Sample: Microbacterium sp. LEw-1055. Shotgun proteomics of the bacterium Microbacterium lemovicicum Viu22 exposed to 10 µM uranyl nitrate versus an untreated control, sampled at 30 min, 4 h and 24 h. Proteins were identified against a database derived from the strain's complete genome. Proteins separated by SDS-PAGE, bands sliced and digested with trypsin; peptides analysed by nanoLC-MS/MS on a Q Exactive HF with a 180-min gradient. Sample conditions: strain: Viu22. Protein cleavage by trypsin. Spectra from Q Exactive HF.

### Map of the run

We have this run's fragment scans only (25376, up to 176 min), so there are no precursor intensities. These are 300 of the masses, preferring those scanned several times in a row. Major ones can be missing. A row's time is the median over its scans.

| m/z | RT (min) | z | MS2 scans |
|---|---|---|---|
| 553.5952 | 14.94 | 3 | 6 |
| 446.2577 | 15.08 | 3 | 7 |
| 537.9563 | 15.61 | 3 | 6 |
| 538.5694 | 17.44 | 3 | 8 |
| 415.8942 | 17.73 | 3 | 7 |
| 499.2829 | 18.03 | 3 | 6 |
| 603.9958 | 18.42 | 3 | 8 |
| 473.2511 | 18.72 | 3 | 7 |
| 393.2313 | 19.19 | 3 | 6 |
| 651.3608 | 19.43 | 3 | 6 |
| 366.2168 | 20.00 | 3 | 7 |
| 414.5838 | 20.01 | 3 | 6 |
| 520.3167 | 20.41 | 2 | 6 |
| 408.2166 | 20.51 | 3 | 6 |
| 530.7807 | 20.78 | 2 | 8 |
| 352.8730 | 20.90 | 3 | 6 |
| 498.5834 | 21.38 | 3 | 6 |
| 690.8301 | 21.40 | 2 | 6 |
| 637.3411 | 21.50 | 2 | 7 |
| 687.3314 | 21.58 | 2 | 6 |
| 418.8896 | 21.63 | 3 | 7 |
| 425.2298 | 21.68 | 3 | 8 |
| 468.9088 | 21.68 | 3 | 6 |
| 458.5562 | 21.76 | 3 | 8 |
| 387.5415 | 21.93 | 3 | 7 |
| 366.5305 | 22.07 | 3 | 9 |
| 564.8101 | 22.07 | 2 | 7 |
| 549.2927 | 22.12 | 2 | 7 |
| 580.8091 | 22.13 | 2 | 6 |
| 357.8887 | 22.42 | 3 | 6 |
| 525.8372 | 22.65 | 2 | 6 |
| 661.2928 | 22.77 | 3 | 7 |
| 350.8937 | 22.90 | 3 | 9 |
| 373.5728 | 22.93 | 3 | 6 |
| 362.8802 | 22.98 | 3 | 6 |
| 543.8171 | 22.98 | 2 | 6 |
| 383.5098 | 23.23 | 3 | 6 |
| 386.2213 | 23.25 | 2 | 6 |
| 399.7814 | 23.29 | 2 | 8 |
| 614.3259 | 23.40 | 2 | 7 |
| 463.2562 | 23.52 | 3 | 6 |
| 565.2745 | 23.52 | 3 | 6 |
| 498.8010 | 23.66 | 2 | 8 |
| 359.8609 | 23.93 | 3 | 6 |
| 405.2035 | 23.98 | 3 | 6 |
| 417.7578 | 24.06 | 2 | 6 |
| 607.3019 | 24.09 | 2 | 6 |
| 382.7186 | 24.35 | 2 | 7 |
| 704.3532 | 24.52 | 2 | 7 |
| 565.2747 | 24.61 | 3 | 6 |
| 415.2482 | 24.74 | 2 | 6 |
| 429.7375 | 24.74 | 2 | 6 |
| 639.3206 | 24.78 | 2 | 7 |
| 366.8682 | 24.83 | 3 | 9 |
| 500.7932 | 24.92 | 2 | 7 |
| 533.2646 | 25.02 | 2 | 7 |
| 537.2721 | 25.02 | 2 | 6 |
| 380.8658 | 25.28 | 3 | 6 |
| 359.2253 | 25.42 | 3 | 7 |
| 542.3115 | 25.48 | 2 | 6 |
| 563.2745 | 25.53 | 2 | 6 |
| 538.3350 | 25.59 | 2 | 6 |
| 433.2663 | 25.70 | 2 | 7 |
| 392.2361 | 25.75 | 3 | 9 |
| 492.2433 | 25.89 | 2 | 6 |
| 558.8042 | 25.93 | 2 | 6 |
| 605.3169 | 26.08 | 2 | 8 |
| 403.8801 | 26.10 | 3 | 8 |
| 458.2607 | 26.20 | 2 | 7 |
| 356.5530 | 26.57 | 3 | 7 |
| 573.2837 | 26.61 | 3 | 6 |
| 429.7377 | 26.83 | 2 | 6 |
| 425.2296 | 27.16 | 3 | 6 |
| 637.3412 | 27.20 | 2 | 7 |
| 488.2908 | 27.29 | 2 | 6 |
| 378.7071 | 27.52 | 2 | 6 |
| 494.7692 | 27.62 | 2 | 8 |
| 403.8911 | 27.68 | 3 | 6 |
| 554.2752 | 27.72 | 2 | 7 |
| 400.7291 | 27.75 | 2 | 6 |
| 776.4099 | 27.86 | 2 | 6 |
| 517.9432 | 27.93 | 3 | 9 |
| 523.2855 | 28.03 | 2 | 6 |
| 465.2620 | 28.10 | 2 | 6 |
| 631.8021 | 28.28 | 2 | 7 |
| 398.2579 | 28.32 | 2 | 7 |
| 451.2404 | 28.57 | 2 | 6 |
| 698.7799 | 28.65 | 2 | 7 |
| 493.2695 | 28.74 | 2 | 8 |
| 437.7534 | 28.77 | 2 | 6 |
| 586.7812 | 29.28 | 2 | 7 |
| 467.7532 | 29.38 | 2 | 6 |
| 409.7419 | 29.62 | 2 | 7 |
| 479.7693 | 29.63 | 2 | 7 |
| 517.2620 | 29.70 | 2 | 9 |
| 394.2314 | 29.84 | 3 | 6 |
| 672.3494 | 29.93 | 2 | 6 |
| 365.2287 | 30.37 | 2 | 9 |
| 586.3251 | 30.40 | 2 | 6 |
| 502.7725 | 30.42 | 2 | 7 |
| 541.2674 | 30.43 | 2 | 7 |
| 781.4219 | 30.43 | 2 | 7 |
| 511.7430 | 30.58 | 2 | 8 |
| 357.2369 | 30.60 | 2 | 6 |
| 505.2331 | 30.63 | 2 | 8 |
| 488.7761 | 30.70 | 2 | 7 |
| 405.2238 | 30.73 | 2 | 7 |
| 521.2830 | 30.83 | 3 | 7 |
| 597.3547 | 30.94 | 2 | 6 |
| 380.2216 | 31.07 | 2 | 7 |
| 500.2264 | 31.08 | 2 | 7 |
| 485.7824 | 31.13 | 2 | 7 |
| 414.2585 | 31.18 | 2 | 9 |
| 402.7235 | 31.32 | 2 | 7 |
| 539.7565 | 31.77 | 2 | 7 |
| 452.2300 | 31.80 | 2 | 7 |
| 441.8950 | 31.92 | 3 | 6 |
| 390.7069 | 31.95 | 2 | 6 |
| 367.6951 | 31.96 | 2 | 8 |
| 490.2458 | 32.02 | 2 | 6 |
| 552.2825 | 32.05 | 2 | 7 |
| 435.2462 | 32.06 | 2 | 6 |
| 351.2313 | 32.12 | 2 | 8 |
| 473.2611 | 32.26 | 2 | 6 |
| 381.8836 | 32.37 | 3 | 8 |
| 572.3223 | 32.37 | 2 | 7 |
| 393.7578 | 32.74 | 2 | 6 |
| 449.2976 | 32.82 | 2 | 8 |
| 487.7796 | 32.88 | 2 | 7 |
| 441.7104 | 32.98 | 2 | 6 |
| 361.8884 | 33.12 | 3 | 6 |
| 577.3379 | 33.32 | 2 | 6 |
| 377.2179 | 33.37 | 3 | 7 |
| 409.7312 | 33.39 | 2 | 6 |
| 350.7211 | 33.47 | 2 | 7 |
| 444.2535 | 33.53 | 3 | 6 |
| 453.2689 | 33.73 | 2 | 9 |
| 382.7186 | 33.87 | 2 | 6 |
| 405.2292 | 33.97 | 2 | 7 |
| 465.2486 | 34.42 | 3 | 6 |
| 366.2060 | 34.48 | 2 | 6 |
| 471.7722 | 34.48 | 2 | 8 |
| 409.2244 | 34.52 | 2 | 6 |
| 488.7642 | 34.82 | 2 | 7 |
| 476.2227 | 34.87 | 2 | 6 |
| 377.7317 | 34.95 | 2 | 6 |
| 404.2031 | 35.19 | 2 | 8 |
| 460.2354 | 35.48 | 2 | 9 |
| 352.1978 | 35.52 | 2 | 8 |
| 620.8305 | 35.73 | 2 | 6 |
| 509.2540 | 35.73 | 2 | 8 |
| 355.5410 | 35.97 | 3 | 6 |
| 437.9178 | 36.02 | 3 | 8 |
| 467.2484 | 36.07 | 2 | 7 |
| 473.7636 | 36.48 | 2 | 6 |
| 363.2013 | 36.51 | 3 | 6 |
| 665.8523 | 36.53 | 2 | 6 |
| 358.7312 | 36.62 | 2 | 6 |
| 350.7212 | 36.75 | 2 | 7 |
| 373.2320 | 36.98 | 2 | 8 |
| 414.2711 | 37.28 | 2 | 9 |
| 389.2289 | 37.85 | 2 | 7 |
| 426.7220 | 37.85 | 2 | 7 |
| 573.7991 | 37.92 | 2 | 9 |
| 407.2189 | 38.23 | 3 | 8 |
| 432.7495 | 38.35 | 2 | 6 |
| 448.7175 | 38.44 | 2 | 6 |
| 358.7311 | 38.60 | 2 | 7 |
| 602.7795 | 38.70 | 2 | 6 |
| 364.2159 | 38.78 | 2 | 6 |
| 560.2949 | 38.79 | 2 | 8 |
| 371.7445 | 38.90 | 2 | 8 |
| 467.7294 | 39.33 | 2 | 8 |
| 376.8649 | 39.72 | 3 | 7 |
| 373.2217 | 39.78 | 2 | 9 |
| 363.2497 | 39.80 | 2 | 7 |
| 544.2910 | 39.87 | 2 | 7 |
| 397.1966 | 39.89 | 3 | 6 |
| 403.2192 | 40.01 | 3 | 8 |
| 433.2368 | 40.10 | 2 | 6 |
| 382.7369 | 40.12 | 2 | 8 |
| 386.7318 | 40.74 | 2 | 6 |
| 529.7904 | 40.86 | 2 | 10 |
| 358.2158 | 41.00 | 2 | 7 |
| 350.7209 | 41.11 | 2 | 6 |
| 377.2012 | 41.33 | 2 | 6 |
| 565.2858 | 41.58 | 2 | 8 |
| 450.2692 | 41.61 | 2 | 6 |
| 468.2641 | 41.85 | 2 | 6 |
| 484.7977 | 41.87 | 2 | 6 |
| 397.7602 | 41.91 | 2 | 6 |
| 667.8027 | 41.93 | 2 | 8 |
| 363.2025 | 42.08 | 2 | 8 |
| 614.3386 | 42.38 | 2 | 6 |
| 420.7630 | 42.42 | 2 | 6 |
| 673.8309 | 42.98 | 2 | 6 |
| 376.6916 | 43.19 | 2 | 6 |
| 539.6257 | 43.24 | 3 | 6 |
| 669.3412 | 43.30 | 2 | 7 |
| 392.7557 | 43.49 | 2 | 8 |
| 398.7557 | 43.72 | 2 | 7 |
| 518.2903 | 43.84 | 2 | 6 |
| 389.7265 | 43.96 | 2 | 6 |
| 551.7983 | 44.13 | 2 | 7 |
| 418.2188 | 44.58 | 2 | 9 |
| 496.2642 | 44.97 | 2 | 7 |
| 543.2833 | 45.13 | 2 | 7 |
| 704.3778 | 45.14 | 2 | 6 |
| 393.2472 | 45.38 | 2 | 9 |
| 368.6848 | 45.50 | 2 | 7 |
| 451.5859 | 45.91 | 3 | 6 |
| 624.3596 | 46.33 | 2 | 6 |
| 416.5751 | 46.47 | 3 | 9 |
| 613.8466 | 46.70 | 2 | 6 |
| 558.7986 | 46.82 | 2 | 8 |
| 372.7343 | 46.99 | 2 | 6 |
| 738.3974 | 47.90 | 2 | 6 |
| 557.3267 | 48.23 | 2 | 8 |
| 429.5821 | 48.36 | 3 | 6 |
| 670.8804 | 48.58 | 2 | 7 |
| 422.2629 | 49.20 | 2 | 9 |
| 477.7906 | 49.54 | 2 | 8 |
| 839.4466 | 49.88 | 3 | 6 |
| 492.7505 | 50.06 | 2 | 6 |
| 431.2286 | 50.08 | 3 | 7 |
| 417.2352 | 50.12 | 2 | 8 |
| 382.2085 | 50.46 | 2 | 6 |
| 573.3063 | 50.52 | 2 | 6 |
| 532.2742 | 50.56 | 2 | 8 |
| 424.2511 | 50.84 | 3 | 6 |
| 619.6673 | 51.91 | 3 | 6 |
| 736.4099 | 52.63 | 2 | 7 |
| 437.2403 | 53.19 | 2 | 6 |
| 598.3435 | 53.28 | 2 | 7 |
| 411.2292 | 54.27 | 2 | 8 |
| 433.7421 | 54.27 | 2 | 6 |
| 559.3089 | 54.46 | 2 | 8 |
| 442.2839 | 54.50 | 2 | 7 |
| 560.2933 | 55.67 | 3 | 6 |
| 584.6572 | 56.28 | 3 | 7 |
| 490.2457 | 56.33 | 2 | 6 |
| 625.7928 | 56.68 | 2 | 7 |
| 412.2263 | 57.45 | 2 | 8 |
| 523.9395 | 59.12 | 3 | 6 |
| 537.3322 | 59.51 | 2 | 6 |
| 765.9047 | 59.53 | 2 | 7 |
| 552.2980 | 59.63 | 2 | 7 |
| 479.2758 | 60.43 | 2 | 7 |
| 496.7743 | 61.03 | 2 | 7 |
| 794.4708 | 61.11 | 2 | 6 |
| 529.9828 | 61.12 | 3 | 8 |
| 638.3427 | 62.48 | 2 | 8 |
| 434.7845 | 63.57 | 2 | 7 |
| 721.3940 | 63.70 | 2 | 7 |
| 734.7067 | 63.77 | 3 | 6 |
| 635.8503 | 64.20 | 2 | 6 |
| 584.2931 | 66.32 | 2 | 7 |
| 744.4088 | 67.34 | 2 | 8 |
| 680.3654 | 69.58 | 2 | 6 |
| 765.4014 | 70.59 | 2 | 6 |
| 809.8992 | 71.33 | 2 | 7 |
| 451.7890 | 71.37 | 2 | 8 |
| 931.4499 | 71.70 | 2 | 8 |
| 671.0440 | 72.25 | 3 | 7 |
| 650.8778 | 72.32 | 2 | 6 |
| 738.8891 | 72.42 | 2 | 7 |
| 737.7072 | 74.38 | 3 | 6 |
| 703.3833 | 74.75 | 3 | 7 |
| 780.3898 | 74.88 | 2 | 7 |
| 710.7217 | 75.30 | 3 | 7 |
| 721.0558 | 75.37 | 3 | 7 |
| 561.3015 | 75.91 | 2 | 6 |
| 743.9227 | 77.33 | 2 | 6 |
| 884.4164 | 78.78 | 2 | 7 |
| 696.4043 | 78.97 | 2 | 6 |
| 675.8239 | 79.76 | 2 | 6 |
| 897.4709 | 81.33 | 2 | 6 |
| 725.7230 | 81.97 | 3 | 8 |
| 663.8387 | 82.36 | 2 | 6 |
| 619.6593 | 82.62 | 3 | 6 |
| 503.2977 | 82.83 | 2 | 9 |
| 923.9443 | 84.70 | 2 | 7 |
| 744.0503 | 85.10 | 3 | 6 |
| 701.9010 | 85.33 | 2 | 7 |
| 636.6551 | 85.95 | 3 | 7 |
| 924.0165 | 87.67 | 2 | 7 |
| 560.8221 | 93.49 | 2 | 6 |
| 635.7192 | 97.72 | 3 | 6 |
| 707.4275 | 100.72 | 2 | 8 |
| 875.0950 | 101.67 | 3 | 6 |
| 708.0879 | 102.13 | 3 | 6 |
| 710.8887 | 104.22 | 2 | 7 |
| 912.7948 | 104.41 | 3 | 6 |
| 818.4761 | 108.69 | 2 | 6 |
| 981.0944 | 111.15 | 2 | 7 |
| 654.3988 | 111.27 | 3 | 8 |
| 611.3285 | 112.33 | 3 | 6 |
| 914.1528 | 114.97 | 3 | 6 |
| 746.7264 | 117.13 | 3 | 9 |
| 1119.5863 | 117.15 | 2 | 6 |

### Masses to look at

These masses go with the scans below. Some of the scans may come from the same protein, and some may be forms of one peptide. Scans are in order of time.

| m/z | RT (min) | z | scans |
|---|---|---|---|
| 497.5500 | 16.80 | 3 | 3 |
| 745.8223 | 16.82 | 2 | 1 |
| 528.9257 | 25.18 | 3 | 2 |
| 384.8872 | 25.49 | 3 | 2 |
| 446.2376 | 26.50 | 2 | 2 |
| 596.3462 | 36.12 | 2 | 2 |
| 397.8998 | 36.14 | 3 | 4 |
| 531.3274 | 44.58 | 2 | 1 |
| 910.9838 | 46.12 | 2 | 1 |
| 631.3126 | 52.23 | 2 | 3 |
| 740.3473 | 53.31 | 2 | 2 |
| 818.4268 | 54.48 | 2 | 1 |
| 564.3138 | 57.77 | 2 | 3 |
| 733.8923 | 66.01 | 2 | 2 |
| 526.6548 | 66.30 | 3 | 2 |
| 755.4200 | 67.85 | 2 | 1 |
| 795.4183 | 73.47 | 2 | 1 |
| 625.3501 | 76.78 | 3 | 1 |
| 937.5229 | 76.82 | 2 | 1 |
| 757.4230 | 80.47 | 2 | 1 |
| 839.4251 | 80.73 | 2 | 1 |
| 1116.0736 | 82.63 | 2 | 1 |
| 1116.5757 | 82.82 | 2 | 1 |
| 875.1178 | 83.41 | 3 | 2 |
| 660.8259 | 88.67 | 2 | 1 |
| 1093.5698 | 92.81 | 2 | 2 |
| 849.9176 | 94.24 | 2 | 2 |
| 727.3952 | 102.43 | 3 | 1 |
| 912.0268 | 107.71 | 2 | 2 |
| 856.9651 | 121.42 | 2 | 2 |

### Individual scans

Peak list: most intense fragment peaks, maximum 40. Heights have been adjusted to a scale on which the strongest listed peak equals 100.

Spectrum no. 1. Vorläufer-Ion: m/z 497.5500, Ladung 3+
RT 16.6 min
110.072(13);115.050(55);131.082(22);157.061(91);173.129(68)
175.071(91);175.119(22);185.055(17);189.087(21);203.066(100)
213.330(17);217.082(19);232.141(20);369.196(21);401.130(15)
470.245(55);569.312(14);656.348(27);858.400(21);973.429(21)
Fragment annotation:
ion	m/z
y1+	175.12
y2+	232.14
y3+	369.20
y4+	470.25
y5+	569.31
y6+	656.35
y8+	858.40
y9+	973.43
b2+	203.07
b2-H2O+	185.06
b4-H2O+	401.13
a2+	175.07
internal DT-CO	189.09
internal DT	217.08
Imm-H	110.07
Proposed sequence: SDDTVDSDSVTHGR
Match confidence: very high

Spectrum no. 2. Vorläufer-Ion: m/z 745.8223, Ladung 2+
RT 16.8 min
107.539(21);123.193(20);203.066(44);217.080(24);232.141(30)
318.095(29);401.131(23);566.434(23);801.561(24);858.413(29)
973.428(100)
Same neutral mass as scan 1, at another charge and at about the same time. Shared peaks include scan 1's b2+, y2+, y8+ and y9+.
Fragment annotation:
ion	m/z
y2+	232.14
y8+	858.41
y9+	973.43
b2+	203.07
b3+	318.10
b4-H2O+	401.13
internal DT	217.08
Proposed sequence: SDDTVDSDSVTHGR
Match confidence: high

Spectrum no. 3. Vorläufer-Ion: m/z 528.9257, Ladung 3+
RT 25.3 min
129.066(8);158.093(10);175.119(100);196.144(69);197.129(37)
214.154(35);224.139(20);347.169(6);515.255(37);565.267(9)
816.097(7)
Fragment annotation:
ion	m/z
y1+	175.12
y3+	347.17
y5+	515.26
y10++	565.27
y1-NH3+	158.09
b2-H2O+	224.14
a2+	214.15
internal AG	129.07
Proposed sequence: QLVDAEREEPAGDR
Match confidence: high

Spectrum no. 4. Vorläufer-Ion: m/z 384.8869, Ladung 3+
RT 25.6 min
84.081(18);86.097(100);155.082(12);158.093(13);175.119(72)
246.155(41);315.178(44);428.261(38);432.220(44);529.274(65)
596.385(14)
Fragment annotation:
ion	m/z
y1+	175.12
y2+	246.16
y4+	432.22
y5+	529.27
b3+	315.18
b3++	158.09
b4+	428.26
internal PG	155.08
Imm-L/I	86.10
Proposed sequence: TGRIPVPGEAR
Match confidence: very high

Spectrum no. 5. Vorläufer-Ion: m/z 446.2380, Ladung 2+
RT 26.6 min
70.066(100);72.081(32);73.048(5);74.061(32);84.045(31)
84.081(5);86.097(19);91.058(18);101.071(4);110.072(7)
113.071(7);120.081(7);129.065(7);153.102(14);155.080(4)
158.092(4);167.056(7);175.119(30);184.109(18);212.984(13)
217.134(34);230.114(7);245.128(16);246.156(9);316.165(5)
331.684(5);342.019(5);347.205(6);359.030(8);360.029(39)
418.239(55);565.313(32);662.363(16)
Fragment annotation:
ion	m/z
y1+	175.12
y3+	347.21
y4+	418.24
y5+	565.31
y6+	662.36
y6++	331.68
b2+	129.07
b3+	230.11
y1-NH3+	158.09
a2+	101.07
internal PF-CO	217.13
internal PF	245.13
internal PFA	316.17
Imm-P	70.07
Imm-T	74.06
Imm-F	120.08
Proposed sequence: AGTPFAATR
Match confidence: very high

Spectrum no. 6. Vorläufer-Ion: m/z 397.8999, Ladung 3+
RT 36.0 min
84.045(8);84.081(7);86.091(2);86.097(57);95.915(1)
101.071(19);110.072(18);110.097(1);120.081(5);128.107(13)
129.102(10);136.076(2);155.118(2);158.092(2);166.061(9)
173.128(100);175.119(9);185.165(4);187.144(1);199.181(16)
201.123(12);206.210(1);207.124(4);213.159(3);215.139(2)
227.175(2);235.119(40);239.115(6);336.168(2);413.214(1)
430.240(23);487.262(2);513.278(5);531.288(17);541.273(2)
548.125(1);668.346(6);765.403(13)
Fragment annotation:
ion	m/z
y1+	175.12
y4+	430.24
y5+	531.29
y6+	668.35
y7+	765.40
b2+	201.12
y1-NH3+	158.09
y4-NH3+	413.21
y5-H2O+	513.28
a2+	173.13
internal VL-CO	185.17
internal LL-CO	199.18
internal PH-CO	207.12
internal VL	213.16
internal LL	227.18
internal PH	235.12
internal HT	239.12
internal PHT	336.17
Imm-L/I	86.10
Imm-H	110.07
Proposed sequence: TVLLPHTPGTR
Match confidence: very high

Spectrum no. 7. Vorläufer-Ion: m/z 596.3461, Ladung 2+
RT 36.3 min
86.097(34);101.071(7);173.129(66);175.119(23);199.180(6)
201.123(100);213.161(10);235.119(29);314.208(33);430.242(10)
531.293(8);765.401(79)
Same neutral mass as scan 6, at another charge and at about the same time. The peaks in common include scan 6's b2+, y1+, y4+, y5+ and y7+.
Fragment annotation:
ion	m/z
y1+	175.12
y4+	430.24
y5+	531.29
y7+	765.40
b2+	201.12
b3+	314.21
a2+	173.13
internal VL	213.16
internal PH	235.12
Imm-L/I	86.10
Proposed sequence: TVLLPHTPGTR
Match confidence: very high

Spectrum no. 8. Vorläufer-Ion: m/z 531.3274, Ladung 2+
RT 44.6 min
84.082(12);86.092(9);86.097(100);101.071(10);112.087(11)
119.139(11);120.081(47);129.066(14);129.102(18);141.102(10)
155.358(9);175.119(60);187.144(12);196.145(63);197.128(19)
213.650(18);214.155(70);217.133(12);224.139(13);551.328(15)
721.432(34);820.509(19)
Fragment annotation:
ion	m/z
y1+	175.12
y4+	551.33
y6+	721.43
y7+	820.51
b2-H2O+	224.14
a1+	101.07
a2+	214.16
Imm-K-NH3	84.08
Imm-L/I	86.10
Imm-R-NH3	112.09
Imm-F	120.08
Proposed sequence: QIVGLFTKR
Match confidence: very high

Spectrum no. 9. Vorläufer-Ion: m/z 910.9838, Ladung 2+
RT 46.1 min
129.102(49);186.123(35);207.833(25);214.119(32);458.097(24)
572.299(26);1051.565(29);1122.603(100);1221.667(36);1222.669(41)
Fragment annotation:
ion	m/z
y10+	1051.57
y11+	1122.60
y12+	1221.67
b2+	186.12
y12+ isotope	1222.67
Proposed sequence: GKEGDIVAGVVQQGPNPR
Match confidence: low
Source protein: Transcription termination/antitermination protein NusA (nusA, A0A147EXU5, Microbacterium testaceum), if the peptide is right

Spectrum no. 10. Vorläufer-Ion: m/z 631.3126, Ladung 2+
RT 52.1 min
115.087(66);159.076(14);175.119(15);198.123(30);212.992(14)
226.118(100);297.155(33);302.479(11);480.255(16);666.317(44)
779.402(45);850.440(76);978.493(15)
Fragment annotation:
ion	m/z
y1+	175.12
y4+	480.26
y6+	666.32
y7+	779.40
y8+	850.44
y9+	978.49
a2+	159.08
internal PQ-CO	198.12
internal PQ	226.12
internal PQA	297.16
Proposed sequence: GEPQALGEFASR
Match confidence: very high
Source protein: Glycogen operon protein GlgX homolog (glgX_1, A0A4Y3QN28, Microbacterium testaceum)

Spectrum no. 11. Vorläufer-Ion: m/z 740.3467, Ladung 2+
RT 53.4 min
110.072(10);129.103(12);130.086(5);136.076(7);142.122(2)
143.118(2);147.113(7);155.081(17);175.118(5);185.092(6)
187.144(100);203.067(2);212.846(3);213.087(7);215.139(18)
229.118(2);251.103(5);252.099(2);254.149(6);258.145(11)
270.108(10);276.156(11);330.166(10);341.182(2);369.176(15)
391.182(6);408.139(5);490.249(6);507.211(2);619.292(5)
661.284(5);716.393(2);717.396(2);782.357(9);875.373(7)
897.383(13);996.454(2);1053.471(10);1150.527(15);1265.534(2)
Fragment annotation:
ion	m/z
y1+	147.11
y2+	276.16
y3+	391.18
y4+	490.25
y5+	619.29
y6+	782.36
y7+	897.38
y8+	996.45
y9+	1053.47
y10+	1150.53
b2+	215.14
b3+	330.17
y1-H2O+	129.10
y1-NH3+	130.09
y2-H2O+	258.15
a2+	187.14
internal PG	155.08
internal DP-CO	185.09
internal DP	213.09
internal LD	229.12
internal PGV	254.15
internal DPG	270.11
internal DPGV	369.18
internal DYE	408.14
internal VDYE	507.21
internal PGVDYE	661.28
Imm-Y	136.08
Proposed sequence: TLDPGVDYEVDEK
Match confidence: very high

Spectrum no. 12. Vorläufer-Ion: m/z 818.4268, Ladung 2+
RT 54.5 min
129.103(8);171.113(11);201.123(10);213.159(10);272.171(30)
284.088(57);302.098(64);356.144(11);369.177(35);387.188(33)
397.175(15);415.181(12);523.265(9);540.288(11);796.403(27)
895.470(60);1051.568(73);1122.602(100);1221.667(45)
Fragment annotation:
ion	m/z
y2+	272.17
y5+	540.29
y7+	796.40
y8+	895.47
y10+	1051.57
y11+	1122.60
y12+	1221.67
b3+	302.10
b4+	415.18
y5-NH3+	523.27
b3-H2O+	284.09
b4-H2O+	397.18
a4+	387.19
internal VA	171.11
internal IV	213.16
Proposed sequence: EGDIVAGVVQQGPNPR
Match confidence: very high
Source protein: Transcription termination/antitermination protein NusA (nusA, A0A147EXU5, Microbacterium testaceum)

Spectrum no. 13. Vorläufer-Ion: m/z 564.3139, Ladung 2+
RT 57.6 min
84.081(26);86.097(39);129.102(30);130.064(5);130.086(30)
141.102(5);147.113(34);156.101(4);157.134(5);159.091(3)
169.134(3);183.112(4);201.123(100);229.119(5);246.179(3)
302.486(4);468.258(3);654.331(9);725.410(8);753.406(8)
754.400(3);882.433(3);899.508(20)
Fragment annotation:
ion	m/z
y1+	147.11
y2+	246.18
y7+	899.51
b2+	229.12
b7+	882.43
y1-H2O+	129.10
y1-NH3+	130.09
a2+	201.12
internal PVRD	468.26
internal PVRDW	654.33
internal PVRDWV	753.41
Imm-K-NH3	84.08
Imm-L/I	86.10
Imm-W	159.09
Proposed sequence: DIPVRDWVK
Match confidence: high

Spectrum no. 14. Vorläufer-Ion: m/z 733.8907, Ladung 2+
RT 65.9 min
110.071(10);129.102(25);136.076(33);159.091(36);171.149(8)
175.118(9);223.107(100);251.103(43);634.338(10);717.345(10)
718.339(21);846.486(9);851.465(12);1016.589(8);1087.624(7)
Fragment annotation:
ion	m/z
y6+	634.34
y8+	846.49
y10+	1016.59
y11+	1087.62
b2+	251.10
y1-H2O+	129.10
a2+	223.11
Imm-Y	136.08
Proposed sequence: SYEAGLVLTGTEVK
Match confidence: high

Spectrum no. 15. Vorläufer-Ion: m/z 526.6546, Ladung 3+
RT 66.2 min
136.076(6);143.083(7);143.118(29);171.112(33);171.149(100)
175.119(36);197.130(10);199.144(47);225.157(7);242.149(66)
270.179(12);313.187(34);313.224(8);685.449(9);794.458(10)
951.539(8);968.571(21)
Fragment annotation:
ion	m/z
y1+	175.12
y6+	685.45
y9+	968.57
b2+	199.14
b3+	270.18
y9-NH3+	951.54
a2+	171.15
internal AA	143.08
internal VA-CO	143.12
internal VA	171.11
internal VP	197.13
internal VAA	242.15
internal AAVA	313.19
Proposed sequence: VVAAVAVPADIGALRR
Match confidence: high

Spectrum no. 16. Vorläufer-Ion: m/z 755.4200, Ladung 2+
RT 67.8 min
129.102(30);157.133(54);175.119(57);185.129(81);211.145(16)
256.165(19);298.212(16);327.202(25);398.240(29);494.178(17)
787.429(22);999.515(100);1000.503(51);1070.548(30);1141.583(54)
Fragment annotation:
ion	m/z
y1+	175.12
y7+	787.43
y9+	999.52
y10+	1070.55
y11+	1141.58
b2+	185.13
b3+	298.21
a2+	157.13
internal LAA	256.17
internal LAAA	327.20
Proposed sequence: ALLAAAPDLETTPAR
Match confidence: very high

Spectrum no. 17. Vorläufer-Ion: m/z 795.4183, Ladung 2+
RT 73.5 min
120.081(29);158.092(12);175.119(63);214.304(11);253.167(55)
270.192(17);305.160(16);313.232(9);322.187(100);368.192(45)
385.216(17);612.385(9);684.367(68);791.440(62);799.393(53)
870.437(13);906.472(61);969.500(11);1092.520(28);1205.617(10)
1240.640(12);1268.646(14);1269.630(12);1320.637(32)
Fragment annotation:
ion	m/z
y1+	175.12
y2+	322.19
y7+	791.44
y8+	906.47
y10+	1092.52
y11+	1205.62
y12+	1320.64
b2+	270.19
b3+	385.22
b6+	684.37
b7+	799.39
b8+	870.44
b9+	969.50
b12+	1268.65
y1-NH3+	158.09
y2-NH3+	305.16
b2-NH3+	253.17
b3-NH3+	368.19
Imm-F	120.08
Proposed sequence: LRDIADDAVLGEFR
Match confidence: very high
Source protein: Transcription termination/antitermination protein NusA (nusA, A0A147EXU5, Microbacterium testaceum)

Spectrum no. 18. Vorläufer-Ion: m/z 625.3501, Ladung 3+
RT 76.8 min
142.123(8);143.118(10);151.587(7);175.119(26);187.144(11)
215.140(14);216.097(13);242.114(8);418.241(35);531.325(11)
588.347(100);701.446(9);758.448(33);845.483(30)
Fragment annotation:
ion	m/z
y1+	175.12
y4+	418.24
y5+	531.33
y6+	588.35
y8+	758.45
y9+	845.48
b2+	215.14
a2+	187.14
internal TGG	216.10
Proposed sequence: LTGTSALVTGGASGLGLATAR
Match confidence: high

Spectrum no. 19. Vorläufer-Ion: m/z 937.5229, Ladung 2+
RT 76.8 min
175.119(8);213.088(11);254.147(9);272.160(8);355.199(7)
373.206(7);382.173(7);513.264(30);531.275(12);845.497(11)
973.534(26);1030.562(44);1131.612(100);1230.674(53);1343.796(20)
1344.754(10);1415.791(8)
Fragment annotation:
ion	m/z
y1+	175.12
y11+	973.53
y12+	1030.56
y13+	1131.61
y14+	1230.67
b3+	272.16
b4+	373.21
b6+	531.28
b3-H2O+	254.15
b4-H2O+	355.20
b6-H2O+	513.26
Proposed sequence: LTGTSALVTGGASGLGLATAR
Match confidence: high

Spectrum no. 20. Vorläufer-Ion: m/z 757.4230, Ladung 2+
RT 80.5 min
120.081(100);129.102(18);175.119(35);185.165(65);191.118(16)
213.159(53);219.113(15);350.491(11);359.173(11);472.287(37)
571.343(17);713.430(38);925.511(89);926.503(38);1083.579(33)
Fragment annotation:
ion	m/z
y1+	175.12
y4+	472.29
y7+	713.43
y9+	925.51
y11+	1083.58
b2+	213.16
a2+	185.17
internal FA-CO	191.12
internal FA	219.11
Imm-F	120.08
Proposed sequence: LVFAGTPDAAVPSLR
Match confidence: high

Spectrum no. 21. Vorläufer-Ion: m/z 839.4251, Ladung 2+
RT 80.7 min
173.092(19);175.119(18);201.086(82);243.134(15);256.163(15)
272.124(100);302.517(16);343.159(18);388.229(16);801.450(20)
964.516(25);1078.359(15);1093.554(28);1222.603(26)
Fragment annotation:
ion	m/z
y1+	175.12
y4+	388.23
y8+	801.45
y9+	964.52
y10+	1093.55
y11+	1222.60
b2+	201.09
b3+	272.12
b4+	343.16
a2+	173.09
internal LE	243.13
internal AAL	256.16
Proposed sequence: AEAALEEYTAQLAAAR
Match confidence: very high

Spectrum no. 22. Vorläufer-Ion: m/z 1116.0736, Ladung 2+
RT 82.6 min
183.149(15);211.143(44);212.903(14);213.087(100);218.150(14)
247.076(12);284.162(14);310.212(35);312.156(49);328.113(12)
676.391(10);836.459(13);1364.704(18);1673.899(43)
Fragment annotation:
ion	m/z
y2+	218.15
y8+	836.46
y13+	1364.70
y16+	1673.90
b2+	247.08
internal VPL	310.21
internal PDV	312.16
internal DPD	328.11
Proposed sequence: MDPDVPLVVSEVNPHAIAEAK
Match confidence: high

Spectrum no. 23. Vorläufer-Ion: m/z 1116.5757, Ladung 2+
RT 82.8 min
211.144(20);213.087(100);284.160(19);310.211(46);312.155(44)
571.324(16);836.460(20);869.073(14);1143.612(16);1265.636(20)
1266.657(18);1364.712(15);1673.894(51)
Fragment annotation:
ion	m/z
y8+	836.46
y12+	1265.64
y13+	1364.71
y16+	1673.89
internal VPL	310.21
internal PDV	312.16
Proposed sequence: MDPDVPLVVSEVNPHAIAEAK as its M+1 isotope
Match confidence: low

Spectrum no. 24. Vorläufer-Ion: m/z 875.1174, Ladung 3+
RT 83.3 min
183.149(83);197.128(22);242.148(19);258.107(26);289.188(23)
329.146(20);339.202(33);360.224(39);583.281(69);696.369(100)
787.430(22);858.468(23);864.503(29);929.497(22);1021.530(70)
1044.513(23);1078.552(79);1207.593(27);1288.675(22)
Fragment annotation:
ion	m/z
y3+	289.19
y4+	360.22
y9+	787.43
y10+	858.47
y11+	929.50
y13+	1207.59
b5+	583.28
b6+	696.37
b9+	1021.53
b10+	1078.55
b12+	1288.68
internal PV	197.13
internal IQ	242.15
internal DAA	258.11
internal DAAA	329.15
internal PIQ	339.20
Proposed sequence: ERAPELPVEGPIQYDAAADAAVAAAK
Match confidence: high

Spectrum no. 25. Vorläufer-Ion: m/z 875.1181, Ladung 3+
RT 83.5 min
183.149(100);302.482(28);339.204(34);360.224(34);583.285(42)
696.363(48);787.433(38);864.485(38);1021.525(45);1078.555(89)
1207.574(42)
Same precursor as scan 24 and at about the same time. Shared peaks include scan 24's b5+, b6+, b9+, b10+, y4+, y9+ and y13+.
Fragment annotation:
ion	m/z
y4+	360.22
y9+	787.43
y13+	1207.57
b5+	583.29
b6+	696.36
b9+	1021.53
b10+	1078.56
internal PIQ	339.20
Proposed sequence: ERAPELPVEGPIQYDAAADAAVAAAK
Match confidence: high

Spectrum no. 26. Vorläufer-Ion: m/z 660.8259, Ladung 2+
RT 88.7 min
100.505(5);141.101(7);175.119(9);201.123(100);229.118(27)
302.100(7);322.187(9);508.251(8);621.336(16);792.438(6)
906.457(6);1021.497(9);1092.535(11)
Against scan 17, this peptide measures about 269.18 Da lighter. Recurring here: that scan's y1+, y2+, y8+ and y10+.
Fragment annotation:
ion	m/z
y1+	175.12
y2+	322.19
y4+	508.25
y5+	621.34
y8+	906.46
y9+	1021.50
y10+	1092.54
b2+	229.12
a2+	201.12
internal ADD	302.10
Proposed sequence: DIADDAVLGEFR
Match confidence: very high
Source protein: Transcription termination/antitermination protein NusA (nusA, A0A147EXU5, Microbacterium testaceum)

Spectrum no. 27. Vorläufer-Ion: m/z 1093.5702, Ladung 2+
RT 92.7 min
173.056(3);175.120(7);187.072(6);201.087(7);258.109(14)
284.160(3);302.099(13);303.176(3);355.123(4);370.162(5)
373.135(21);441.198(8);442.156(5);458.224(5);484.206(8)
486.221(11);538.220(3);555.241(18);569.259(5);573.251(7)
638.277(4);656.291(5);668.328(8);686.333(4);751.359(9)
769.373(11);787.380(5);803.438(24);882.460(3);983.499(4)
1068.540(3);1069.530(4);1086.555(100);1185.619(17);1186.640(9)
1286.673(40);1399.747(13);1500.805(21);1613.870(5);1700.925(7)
Fragment annotation:
ion	m/z
y1+	175.12
y2+	303.18
y7+	803.44
y10+	1086.56
y11+	1185.62
y12+	1286.67
y13+	1399.75
y14+	1500.81
y15+	1613.87
y16+	1700.93
b2+	173.06
b3+	302.10
b4+	373.14
b5+	486.22
b6+	573.25
b7+	686.33
b8+	787.38
y10-H2O+	1068.54
y10-NH3+	1069.53
b4-H2O+	355.12
b6-H2O+	555.24
b7-H2O+	668.33
b8-H2O+	769.37
b9-H2O+	882.46
b10-H2O+	983.50
a5+	458.22
internal GE	187.07
internal EA	201.09
internal GEA	258.11
Proposed sequence: DGEALSLTITVPADTATNIQR
Match confidence: very high

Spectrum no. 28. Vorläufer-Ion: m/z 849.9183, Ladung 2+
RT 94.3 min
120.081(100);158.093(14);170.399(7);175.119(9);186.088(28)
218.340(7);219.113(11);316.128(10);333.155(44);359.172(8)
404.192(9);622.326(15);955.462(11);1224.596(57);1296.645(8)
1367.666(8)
Fragment annotation:
ion	m/z
y1+	175.12
y6+	622.33
y9+	955.46
y12+	1224.60
b2+	186.09
b3+	333.16
b4+	404.19
b3-NH3+	316.13
a2+	158.09
internal AF	219.11
Imm-F	120.08
Proposed sequence: NAFAAPTAAFDAAFSAR
Match confidence: high

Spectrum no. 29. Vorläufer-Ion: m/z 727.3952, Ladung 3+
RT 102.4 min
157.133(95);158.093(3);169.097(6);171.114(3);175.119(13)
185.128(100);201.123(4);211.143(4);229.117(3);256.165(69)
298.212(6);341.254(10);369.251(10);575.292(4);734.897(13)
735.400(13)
Fragment annotation:
ion	m/z
y1+	175.12
y6+	575.29
y14++	734.90
b2+	185.13
b3+	256.17
b4+	369.25
y1-NH3+	158.09
a2+	157.13
a4+	341.25
internal PA	169.10
internal LS	201.12
internal LD	229.12
internal LAL	298.21
y14++ isotope	735.40
Proposed sequence: ALALLDDPAELDRVLSGNAAR
Match confidence: high

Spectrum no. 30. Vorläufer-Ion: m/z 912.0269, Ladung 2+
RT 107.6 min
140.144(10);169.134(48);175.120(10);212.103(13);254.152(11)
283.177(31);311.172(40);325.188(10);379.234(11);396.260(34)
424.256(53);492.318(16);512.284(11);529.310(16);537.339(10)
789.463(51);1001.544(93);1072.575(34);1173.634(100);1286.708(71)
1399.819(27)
Fragment annotation:
ion	m/z
y1+	175.12
y5+	529.31
y7+	789.46
y9+	1001.54
y10+	1072.58
y11+	1173.63
y12+	1286.71
b4+	325.19
b5+	424.26
b6+	537.34
y5-NH3+	512.28
a5+	396.26
internal GGP	212.10
internal GPV	254.15
internal GGPV	311.17
Proposed sequence: LGGPVLLTAPDFLPGTVR
Match confidence: very high

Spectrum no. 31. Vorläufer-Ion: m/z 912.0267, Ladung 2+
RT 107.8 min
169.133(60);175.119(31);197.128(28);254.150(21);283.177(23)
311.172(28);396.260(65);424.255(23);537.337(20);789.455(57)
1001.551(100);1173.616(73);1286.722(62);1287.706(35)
Same precursor as scan 30 and at about the same time. The peaks in common include scan 30's b5+, b6+, y1+, y7+, y9+, y11+ and y12+.
Fragment annotation:
ion	m/z
y1+	175.12
y7+	789.46
y9+	1001.55
y11+	1173.62
y12+	1286.72
b5+	424.26
b6+	537.34
a5+	396.26
internal PV-CO	169.13
internal PV	197.13
internal GPV	254.15
internal GGPV	311.17
Proposed sequence: LGGPVLLTAPDFLPGTVR
Match confidence: high

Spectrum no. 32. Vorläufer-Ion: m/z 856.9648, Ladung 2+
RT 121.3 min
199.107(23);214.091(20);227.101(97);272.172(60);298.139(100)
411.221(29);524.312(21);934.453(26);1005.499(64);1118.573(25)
Fragment annotation:
ion	m/z
y2+	272.17
y8+	934.45
y9+	1005.50
y10+	1118.57
b4+	411.22
internal PE-CO	199.11
internal PE	227.10
internal PEA	298.14
Proposed sequence: ALPEALLADVTAFEPR
Match confidence: high

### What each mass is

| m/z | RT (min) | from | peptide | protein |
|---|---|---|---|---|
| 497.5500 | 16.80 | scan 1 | SDDTVDSDSVTHGR | - |
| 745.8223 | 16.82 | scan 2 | SDDTVDSDSVTHGR | - |
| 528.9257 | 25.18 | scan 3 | QLVDAEREEPAGDR | - |
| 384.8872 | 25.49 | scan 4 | TGRIPVPGEAR | - |
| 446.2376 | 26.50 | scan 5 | AGTPFAATR | - |
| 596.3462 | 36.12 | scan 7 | TVLLPHTPGTR | - |
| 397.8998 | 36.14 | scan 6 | TVLLPHTPGTR | - |
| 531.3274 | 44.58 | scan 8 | QIVGLFTKR | - |
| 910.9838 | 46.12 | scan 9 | GKEGDIVAGVVQQGPNPR (uncertain) | nusA, if the peptide is right |
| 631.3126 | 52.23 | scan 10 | GEPQALGEFASR | Glycogen operon protein GlgX homolog (A0A4Y3QN28) |
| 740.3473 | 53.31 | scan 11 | TLDPGVDYEVDEK | - |
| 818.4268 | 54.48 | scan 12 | EGDIVAGVVQQGPNPR | nusA |
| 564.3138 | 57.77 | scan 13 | DIPVRDWVK | - |
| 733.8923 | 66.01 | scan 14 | SYEAGLVLTGTEVK | - |
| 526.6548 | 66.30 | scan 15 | VVAAVAVPADIGALRR | - |
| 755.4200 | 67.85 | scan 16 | ALLAAAPDLETTPAR | - |
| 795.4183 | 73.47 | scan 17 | LRDIADDAVLGEFR | nusA |
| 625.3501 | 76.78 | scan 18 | LTGTSALVTGGASGLGLATAR | - |
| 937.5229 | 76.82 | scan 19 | LTGTSALVTGGASGLGLATAR | - |
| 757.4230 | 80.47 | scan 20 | LVFAGTPDAAVPSLR | - |
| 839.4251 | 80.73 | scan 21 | AEAALEEYTAQLAAAR | - |
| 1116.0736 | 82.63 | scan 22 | MDPDVPLVVSEVNPHAIAEAK | - |
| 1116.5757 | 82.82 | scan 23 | MDPDVPLVVSEVNPHAIAEAK as its M+1 isotope (uncertain) | - |
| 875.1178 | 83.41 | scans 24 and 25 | ERAPELPVEGPIQYDAAADAAVAAAK | - |
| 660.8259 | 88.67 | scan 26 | DIADDAVLGEFR | nusA |
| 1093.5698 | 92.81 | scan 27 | DGEALSLTITVPADTATNIQR | - |
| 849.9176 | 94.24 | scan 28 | NAFAAPTAAFDAAFSAR | - |
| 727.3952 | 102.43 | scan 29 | ALALLDDPAELDRVLSGNAAR | - |
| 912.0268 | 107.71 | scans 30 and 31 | LGGPVLLTAPDFLPGTVR | - |
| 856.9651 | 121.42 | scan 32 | ALPEALLADVTAFEPR | - |

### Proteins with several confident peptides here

- Scans 12, 17 and 26: 3 peptides of Transcription termination/antitermination protein NusA (nusA, A0A147EXU5, Microbacterium testaceum). These scans cover residues 99-112 and 115-130 of its 329 residues. Scan 9 may belong here too.